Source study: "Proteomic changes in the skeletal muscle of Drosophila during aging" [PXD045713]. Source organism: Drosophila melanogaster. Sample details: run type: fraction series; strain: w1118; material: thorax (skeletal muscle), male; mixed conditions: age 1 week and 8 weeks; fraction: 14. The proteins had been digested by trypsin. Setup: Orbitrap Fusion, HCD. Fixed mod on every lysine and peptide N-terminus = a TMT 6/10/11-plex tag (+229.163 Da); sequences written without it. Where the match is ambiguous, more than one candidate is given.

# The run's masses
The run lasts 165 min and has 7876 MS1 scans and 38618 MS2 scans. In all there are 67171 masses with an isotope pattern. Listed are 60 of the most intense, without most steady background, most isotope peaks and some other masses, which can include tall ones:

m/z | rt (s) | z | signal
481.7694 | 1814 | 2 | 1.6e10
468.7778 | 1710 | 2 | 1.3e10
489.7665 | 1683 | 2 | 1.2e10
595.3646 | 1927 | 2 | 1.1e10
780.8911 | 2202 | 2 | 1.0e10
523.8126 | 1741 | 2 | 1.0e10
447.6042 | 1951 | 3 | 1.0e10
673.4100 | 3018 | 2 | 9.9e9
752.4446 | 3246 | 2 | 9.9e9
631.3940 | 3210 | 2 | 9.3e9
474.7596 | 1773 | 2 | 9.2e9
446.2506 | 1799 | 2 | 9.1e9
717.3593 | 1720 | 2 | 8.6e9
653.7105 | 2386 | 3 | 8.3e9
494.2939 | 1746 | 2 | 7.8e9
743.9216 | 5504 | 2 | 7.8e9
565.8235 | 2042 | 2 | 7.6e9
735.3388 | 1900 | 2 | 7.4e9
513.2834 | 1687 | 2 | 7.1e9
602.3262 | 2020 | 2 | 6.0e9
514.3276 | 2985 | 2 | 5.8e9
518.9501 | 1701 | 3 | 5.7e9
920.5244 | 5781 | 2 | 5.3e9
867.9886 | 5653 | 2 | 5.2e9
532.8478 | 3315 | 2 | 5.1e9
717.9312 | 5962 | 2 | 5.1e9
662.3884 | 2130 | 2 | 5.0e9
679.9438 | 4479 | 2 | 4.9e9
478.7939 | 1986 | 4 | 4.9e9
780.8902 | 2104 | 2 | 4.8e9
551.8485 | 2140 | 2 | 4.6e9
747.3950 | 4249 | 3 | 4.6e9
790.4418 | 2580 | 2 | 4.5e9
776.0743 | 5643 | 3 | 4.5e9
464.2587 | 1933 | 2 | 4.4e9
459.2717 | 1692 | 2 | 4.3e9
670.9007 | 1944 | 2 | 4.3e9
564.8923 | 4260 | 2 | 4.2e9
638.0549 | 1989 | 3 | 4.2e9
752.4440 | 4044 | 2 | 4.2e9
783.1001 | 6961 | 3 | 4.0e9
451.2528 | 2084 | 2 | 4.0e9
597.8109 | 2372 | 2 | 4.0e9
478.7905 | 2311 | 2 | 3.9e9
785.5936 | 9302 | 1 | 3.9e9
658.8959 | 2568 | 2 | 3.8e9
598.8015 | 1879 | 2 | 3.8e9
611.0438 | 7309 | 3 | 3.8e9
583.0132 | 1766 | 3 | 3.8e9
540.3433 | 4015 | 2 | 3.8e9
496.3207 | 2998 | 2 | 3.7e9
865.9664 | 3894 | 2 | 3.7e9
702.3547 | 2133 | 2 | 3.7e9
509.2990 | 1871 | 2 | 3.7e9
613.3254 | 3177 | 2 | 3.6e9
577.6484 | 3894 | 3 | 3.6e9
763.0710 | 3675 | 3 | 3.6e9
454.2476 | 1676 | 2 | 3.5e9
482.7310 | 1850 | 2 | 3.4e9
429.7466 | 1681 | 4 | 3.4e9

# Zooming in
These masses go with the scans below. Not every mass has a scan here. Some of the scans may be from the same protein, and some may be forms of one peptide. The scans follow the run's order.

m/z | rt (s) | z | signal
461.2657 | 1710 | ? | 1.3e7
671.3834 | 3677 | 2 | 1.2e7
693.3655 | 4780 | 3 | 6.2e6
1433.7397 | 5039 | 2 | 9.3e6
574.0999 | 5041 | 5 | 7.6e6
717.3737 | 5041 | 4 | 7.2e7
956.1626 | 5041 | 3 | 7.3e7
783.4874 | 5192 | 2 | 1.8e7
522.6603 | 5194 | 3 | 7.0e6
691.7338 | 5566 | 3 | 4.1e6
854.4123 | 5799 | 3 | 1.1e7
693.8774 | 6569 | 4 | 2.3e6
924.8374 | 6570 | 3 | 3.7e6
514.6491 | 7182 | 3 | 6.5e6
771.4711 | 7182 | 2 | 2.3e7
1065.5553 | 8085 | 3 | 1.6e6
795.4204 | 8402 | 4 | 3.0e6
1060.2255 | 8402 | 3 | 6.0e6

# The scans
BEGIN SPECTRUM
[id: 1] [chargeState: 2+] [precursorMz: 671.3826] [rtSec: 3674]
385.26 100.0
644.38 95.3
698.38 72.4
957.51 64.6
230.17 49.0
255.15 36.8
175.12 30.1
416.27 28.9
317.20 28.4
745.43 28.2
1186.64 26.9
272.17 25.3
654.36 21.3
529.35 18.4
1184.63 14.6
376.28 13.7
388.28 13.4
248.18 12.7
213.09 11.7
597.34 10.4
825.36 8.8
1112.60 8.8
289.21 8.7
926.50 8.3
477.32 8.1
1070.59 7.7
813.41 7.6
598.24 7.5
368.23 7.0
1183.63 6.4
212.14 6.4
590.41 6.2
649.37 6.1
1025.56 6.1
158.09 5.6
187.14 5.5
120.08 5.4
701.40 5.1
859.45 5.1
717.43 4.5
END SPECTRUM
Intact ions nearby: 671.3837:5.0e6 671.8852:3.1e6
Likeliest peptide: SVLDTPDLPR (confidence 99%)
Peak labels:
y1-NH3	158.09
y1	175.12
internal PD	213.09
tag ion	230.17
y2-NH3	255.15
y2	272.17
a1	289.21
b1	317.20
y3-NH3	368.23
y3	385.26
a2	388.28
b2	416.27
b3	529.35
y5	597.34
b4	644.38
y6	698.38
a5	717.43
b5	745.43
y7	813.41
y8	926.50
b7	957.51
y9	1025.56
b8	1070.59

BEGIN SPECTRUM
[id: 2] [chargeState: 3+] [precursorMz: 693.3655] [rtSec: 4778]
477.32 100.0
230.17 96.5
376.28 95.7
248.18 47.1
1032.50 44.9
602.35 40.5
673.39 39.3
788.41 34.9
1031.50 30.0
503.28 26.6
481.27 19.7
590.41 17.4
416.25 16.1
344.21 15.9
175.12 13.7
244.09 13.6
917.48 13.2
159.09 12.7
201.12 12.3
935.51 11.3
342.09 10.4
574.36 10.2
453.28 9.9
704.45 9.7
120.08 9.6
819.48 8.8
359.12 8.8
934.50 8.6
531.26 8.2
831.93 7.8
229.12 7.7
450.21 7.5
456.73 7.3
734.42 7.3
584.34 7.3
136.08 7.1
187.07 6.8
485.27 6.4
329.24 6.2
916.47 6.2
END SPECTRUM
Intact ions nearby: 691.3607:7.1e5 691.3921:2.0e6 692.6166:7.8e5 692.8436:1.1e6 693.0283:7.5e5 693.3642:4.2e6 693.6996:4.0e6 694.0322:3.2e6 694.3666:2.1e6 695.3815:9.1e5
Likeliest peptide: WSVADQDLDDNLTK (confidence 99%)
Peak labels:
immonium W	159.09
internal AD	187.07
internal DL-CO	201.12
internal DL	229.12
tag ion	230.17
internal DQ	244.09
y4-NH3++	344.21
internal DQD	359.12
y1	376.28
b1	416.25
y2	477.32
b2-H2O	485.27
b2	503.28
a3	574.36
b3-H2O	584.34
y3	590.41
b3	602.35
b4	673.39
y4	704.45
b5	788.41
y5	819.48
y13++	831.93
b6	916.47
y6-NH3	917.48
y6	934.50
b7	1031.50

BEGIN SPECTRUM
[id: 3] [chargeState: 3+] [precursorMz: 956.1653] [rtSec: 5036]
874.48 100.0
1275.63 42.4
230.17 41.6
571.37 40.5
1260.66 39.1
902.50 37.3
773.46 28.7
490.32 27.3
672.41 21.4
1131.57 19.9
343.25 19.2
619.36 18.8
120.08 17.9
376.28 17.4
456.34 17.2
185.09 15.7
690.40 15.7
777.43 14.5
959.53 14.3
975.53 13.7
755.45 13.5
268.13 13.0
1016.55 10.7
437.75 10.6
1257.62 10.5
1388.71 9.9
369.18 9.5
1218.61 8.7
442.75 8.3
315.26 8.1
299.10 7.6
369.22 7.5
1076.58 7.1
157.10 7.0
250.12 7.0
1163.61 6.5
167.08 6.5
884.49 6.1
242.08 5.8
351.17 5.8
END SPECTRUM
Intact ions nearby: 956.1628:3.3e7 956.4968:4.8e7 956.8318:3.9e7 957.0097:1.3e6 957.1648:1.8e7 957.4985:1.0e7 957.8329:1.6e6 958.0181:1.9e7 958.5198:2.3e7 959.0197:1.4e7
Likeliest peptide: IIDTTEGGDSGIFAPSTTPSAENK (confidence 99%)
Peak labels:
immonium F	120.08
internal PS-CO	157.10
internal PS-H2O	167.08
internal PS	185.09
tag ion	230.17
a1	315.26
b1	343.25
y1	376.28
y6++	437.75
b2	456.34
y2	490.32
b3	571.37
y3	619.36
b4	672.41
y4	690.40
b5-H2O	755.45
b5	773.46
y5	777.43
y6	874.48
b6-H2O	884.49
b6	902.50
b7	959.53
y7	975.53
b8	1016.55
y8	1076.58
b9	1131.57
y9	1163.61
b10	1218.61
b11-H2O	1257.62
y10	1260.66
b11	1275.63
b12	1388.71

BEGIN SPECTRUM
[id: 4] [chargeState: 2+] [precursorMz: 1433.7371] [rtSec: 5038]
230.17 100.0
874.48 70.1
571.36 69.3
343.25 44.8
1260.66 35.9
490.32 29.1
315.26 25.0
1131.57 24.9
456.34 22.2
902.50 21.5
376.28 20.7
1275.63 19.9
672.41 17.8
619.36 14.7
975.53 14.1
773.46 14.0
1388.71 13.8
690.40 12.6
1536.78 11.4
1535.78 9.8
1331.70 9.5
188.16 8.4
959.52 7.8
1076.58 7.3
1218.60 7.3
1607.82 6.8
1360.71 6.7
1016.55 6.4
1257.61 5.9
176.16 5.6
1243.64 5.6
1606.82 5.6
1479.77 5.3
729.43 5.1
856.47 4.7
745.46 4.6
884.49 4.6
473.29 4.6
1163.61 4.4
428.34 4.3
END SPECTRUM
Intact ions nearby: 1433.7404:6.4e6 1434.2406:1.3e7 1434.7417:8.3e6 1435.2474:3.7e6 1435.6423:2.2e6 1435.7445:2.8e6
The same neutral mass as scan 3, at another charge and at about the same time. The peaks in common include that scan's y2, y3, y4, y6, y7, y8, y9 and y10.
Likeliest peptide: IIDTTEGGDSGIFAPSTTPSAENK (confidence 99%)
Peak labels:
tag ion	230.17
a1	315.26
b1	343.25
y1	376.28
a2	428.34
b2	456.34
y2-NH3	473.29
y2	490.32
b3	571.36
y3	619.36
b4	672.41
y4	690.40
a5	745.46
b5	773.46
y6-H2O	856.47
y6	874.48
b6-H2O	884.49
b6	902.50
b7	959.52
y7	975.53
b8	1016.55
y8	1076.58
b9	1131.57
y9	1163.61
b10	1218.60
y10-NH3	1243.64
b11-H2O	1257.61
y10	1260.66
b11	1275.63
y11	1331.70
a12	1360.71
b12	1388.71
b13	1535.78
b13 isotope	1536.78
b14	1606.82
b14 isotope	1607.82

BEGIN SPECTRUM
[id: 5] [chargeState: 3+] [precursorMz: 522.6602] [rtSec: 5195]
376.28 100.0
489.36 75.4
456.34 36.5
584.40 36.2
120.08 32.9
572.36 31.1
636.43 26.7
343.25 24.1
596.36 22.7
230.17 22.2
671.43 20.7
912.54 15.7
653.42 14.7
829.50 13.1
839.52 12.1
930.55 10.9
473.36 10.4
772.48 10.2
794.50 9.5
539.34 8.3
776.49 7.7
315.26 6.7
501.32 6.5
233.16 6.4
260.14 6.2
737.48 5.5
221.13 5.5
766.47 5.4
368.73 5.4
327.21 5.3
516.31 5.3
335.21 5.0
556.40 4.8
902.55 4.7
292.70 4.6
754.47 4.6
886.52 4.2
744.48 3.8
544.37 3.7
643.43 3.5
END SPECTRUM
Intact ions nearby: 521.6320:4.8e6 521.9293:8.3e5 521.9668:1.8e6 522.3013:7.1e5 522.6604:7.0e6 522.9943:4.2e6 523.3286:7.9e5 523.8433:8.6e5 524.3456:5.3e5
Likeliest peptide: ILQSTGTFIK (confidence 99%)
Peak labels:
immonium F	120.08
tag ion	230.17
a1	315.26
b1	343.25
y1	376.28
b2	456.34
y2	489.36
a3	556.40
b3	584.40
y3	636.43
a4	643.43
b4-H2O	653.42
b4	671.43
y4	737.48
a5	744.48
b5-H2O	754.47
b5	772.48
y5-H2O	776.49
y5	794.50
b6	829.50
a7	902.55
b7-H2O	912.54
b7	930.55

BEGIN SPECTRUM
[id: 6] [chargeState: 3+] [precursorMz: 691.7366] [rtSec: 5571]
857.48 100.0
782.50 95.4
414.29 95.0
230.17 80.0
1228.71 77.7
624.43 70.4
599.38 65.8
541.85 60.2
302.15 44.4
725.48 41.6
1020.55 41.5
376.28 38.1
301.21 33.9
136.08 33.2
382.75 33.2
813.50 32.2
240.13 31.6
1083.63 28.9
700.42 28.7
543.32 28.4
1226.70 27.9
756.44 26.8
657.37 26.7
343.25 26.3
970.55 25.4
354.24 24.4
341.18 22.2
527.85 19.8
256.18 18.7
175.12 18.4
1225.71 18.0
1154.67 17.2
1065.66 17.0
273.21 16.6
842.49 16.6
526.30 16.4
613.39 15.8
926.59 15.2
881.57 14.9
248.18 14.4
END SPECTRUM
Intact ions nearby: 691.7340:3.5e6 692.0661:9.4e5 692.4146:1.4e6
Likeliest peptide: LAPITGVTAYTVNPGITR (confidence 99%)
Peak labels:
immonium Y	136.08
y1	175.12
tag ion	230.17
b1	343.25
b2	414.29
y5-NH3	526.30
y5	543.32
b4	624.43
y6	657.37
b5	725.48
y7	756.44
b6	782.50
y8	857.48
b7	881.57
y9	1020.55

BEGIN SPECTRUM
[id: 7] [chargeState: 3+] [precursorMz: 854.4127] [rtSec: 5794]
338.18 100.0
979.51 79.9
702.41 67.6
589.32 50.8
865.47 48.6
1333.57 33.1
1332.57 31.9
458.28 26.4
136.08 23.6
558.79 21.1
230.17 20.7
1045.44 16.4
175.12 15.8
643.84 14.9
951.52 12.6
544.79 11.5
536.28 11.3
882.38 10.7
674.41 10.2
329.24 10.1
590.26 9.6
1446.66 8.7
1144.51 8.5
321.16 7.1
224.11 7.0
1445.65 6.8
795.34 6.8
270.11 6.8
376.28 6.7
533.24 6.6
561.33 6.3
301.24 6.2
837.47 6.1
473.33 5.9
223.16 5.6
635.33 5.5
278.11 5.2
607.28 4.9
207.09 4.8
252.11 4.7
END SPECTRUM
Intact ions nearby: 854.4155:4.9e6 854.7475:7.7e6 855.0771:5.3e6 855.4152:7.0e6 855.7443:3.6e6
Likeliest peptide: VEMIYNHIGMVYSGMGPDYR (confidence 99%)
Peak labels:
immonium Y	136.08
y1	175.12
internal NH-CO	224.11
tag ion	230.17
internal NH	252.11
internal GPD	270.11
internal YN	278.11
a1	301.24
y2-NH3	321.16
b1	329.24
y2	338.18
b2	458.28
y4-NH3	533.24
b7++	558.79
a3	561.33
b3	589.32
y5-NH3	590.26
y5	607.28
b9-NH3++	635.33
b9++	643.84
a4	674.41
b4	702.41
y7	795.34
a5	837.47
b5	865.47
y8	882.38
a6	951.52
b6	979.51
y9	1045.44
y10	1144.51
y12	1332.57
y12 isotope	1333.57
y13	1445.65
y13 isotope	1446.66

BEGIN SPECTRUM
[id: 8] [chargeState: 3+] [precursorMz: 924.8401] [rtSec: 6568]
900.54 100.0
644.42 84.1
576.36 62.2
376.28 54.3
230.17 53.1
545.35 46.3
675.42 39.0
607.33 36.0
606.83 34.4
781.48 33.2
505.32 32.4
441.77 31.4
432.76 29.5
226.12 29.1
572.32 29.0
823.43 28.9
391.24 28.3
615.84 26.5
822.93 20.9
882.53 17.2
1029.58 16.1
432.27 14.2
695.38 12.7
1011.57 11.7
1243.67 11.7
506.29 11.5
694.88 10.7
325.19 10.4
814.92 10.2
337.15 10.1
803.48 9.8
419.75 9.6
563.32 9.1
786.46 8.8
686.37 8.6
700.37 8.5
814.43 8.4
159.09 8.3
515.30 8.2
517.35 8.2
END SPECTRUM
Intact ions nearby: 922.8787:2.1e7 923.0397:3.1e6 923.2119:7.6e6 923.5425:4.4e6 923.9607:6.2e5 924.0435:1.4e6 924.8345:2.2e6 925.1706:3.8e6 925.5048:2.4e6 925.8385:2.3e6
Likeliest peptide: TTLVHTFNSWLDVEPQVAEK (confidence 99%)
Peak labels:
immonium W	159.09
internal PQ	226.12
tag ion	230.17
internal PQV	325.19
y1	376.28
b5++	391.24
b2	432.27
b6-H2O++	432.76
b6++	441.77
y2	505.32
b7-H2O++	506.29
b7++	515.30
a3	517.35
b3	545.35
b8-H2O++	563.32
b8++	572.32
y3	576.36
b9-H2O++	606.83
b9-H2O++ isotope	607.33
b9++	615.84
b4	644.42
y4	675.42
b5	781.48
y5-NH3	786.46
y5	803.48
b12-NH3++	814.43
b12-NH3++ isotope	814.92
b12++	822.93
b12++ isotope	823.43
b6	882.53
y6	900.54
y9	1243.67

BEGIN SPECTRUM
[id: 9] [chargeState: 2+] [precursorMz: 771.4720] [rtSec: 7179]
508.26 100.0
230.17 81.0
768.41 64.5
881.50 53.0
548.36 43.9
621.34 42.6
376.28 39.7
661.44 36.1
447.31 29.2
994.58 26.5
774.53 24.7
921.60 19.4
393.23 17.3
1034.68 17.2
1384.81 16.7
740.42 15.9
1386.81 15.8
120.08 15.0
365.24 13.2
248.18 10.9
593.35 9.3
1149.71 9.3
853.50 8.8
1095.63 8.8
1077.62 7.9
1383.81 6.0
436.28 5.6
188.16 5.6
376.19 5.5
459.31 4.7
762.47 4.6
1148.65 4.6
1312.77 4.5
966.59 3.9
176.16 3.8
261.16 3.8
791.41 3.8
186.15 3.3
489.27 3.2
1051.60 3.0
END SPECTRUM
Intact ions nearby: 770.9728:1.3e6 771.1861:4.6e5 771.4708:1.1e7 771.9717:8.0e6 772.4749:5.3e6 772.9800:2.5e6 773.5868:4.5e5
Likeliest peptide: YDLFLLTAK (confidence 99%)
Peak labels:
immonium F	120.08
tag ion	230.17
internal LF	261.16
a1	365.24
internal DLF	376.19
y1	376.28
b1	393.23
y2	447.31
internal DLFL	489.27
b2	508.26
y3	548.36
a3	593.35
b3	621.34
y4	661.44
a4	740.42
p-H2O++	762.47
b4	768.41
y5	774.53
a5	853.50
b5	881.50
y6	921.60
a6	966.59
b6	994.58
y7	1034.68
b7-H2O	1077.62
b7	1095.63
b8-H2O	1148.65
y8	1149.71

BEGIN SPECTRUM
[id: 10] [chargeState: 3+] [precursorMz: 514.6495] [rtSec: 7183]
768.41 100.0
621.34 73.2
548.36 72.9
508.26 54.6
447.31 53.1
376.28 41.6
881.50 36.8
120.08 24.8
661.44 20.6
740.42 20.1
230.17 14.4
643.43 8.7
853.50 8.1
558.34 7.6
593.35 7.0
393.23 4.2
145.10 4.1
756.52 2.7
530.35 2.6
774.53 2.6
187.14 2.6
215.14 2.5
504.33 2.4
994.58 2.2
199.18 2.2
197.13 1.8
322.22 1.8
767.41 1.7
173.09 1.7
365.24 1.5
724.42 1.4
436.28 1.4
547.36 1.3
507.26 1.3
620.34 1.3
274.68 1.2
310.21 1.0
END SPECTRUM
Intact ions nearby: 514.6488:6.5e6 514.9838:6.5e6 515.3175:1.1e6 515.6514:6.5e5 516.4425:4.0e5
The same neutral mass as scan 9, in a different charge state and at about the same time. The peaks in common include scan 9's b4, b5, b6, y1, y2, y3, y4 and y5.
Likeliest peptide: YDLFLLTAK (confidence 99%)
Peak labels:
immonium F	120.08
internal TA-CO	145.10
internal TA	173.09
internal LT-CO	187.14
internal LT-H2O	197.13
internal LT	215.14
tag ion	230.17
y3++	274.68
y4-H2O++	322.22
a1	365.24
y1	376.28
b1	393.23
y2	447.31
b2	508.26
y3-H2O	530.35
y3	548.36
a3	593.35
b3	621.34
y4-H2O	643.43
y4	661.44
a4	740.42
y5-H2O	756.52
b4	768.41
y5	774.53
a5	853.50
b5	881.50
b6	994.58

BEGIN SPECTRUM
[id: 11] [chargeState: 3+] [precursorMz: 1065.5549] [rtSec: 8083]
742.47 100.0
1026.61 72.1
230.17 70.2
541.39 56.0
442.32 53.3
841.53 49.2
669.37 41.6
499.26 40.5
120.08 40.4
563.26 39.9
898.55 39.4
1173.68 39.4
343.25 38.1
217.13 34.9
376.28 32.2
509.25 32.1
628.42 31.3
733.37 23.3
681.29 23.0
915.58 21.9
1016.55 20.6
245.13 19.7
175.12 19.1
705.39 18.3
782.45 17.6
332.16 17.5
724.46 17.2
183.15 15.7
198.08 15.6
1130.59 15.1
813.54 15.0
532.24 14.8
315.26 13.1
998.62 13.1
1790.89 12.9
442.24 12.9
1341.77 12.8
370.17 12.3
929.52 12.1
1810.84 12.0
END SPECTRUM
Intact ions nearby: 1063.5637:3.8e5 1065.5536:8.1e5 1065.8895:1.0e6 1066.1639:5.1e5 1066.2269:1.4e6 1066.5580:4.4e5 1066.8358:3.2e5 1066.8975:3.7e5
Likeliest peptide: LVVSNVGQFPAPFSAEQNSFLGLGPM[Oxidation]SR (confidence 90%)
Peak labels:
immonium F	120.08
y1	175.12
internal FP-CO	217.13
tag ion	230.17
internal FP	245.13
a1	315.26
internal PFS	332.16
b1	343.25
y4-CH4SO	442.24
b2	442.32
y5-CH4SO	499.26
internal PFSAE	532.24
b3	541.39
y5	563.26
b4	628.42
y7-CH4SO	669.37
b5-H2O	724.46
y7	733.37
b5	742.47
y8-CH4SO	782.45
a6	813.54
b6	841.53
b7	898.55
y9-CH4SO	929.52
a8	998.62
y10-CH4SO	1016.55
b8	1026.61
y11-CH4SO	1130.59
b9	1173.68
b11	1341.77

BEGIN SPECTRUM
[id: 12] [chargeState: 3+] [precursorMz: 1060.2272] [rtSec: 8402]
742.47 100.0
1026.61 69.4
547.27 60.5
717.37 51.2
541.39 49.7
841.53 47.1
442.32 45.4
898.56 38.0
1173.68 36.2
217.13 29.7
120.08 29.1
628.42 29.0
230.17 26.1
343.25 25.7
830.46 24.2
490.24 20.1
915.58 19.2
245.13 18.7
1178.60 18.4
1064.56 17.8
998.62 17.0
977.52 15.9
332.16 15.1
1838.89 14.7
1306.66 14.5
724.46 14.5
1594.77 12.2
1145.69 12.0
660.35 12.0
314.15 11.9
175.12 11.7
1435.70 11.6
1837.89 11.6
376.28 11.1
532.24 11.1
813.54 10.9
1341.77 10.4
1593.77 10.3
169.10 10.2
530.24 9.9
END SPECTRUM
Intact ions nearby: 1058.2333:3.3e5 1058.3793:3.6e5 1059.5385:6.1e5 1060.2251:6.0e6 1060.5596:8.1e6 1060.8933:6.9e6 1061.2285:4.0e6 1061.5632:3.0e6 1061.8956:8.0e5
Against scan 11, the neutral mass is about 15.98 Da lighter. Shared peaks include scan 11's b4, b5, b6, b7, b8, b9, b11 and y1. Moved by the same mass: that scan's y5 to 547.27, y7 to 717.37.
Likeliest peptide: LVVSNVGQFPAPFSAEQNSFLGLGPMSR (confidence 99%)
Peak labels:
immonium F	120.08
internal PA	169.10
y1	175.12
internal FP-CO	217.13
tag ion	230.17
internal FP	245.13
internal PFS-H2O	314.15
internal PFS	332.16
b1	343.25
b2	442.32
y4	490.24
y5-NH3	530.24
internal PFSAE	532.24
b3	541.39
y5	547.27
b4	628.42
y6	660.35
y7	717.37
b5-H2O	724.46
b5	742.47
a6	813.54
y8	830.46
b6	841.53
b7	898.56
y9	977.52
a8	998.62
b8	1026.61
y10	1064.56
a9	1145.69
b9	1173.68
y11	1178.60
y12	1306.66
b11	1341.77
y13	1435.70
y15	1593.77
y15 isotope	1594.77
y17	1837.89
y17 isotope	1838.89

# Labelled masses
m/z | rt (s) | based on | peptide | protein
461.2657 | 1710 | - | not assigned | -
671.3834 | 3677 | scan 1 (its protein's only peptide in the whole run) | SVLDTPDLPR | FASN2 (rests on one peptide)
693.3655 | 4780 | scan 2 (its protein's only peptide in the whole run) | WSVADQDLDDNLTK | scf (rests on one peptide)
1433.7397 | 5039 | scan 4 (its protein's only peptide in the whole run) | IIDTTEGGDSGIFAPSTTPSAENK | ref(2)P (rests on one peptide)
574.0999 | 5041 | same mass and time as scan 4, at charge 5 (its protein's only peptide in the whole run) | IIDTTEGGDSGIFAPSTTPSAENK | ref(2)P (rests on one peptide)
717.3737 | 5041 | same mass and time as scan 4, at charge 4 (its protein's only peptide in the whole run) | IIDTTEGGDSGIFAPSTTPSAENK | ref(2)P (rests on one peptide)
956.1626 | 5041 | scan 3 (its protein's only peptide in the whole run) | IIDTTEGGDSGIFAPSTTPSAENK | ref(2)P (rests on one peptide)
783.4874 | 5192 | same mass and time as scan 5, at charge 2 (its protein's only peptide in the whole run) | ILQSTGTFIK | LP11145p (Q8SZR4) (rests on one peptide)
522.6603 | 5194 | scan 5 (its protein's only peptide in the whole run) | ILQSTGTFIK | LP11145p (Q8SZR4) (rests on one peptide)
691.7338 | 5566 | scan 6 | LAPITGVTAYTVNPGITR | Adh
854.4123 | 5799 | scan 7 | VEMIYNHIGMVYSGMGPDYR | Prosalpha2
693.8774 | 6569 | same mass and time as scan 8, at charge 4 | TTLVHTFNSWLDVEPQVAEK | a variant or close relative of Adh
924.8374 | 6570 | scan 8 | TTLVHTFNSWLDVEPQVAEK | a variant or close relative of Adh
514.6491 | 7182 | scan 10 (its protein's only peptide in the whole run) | YDLFLLTAK | Ubc4 (rests on one peptide)
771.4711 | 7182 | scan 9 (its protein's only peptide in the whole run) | YDLFLLTAK | Ubc4 (rests on one peptide)
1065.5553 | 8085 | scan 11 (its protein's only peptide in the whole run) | LVVSNVGQFPAPFSAEQNSFLGLGPM[Oxidation]SR | LD05247p (Q7K2E1) (rests on one peptide)
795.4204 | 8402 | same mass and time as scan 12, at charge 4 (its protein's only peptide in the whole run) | LVVSNVGQFPAPFSAEQNSFLGLGPMSR | LD05247p (Q7K2E1) (rests on one peptide)
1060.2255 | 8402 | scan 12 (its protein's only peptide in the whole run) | LVVSNVGQFPAPFSAEQNSFLGLGPMSR | LD05247p (Q7K2E1) (rests on one peptide)

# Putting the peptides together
- Scans 6 and 8: 2 peptides of Alcohol dehydrogenase (Adh, P00334) or of its close relatives.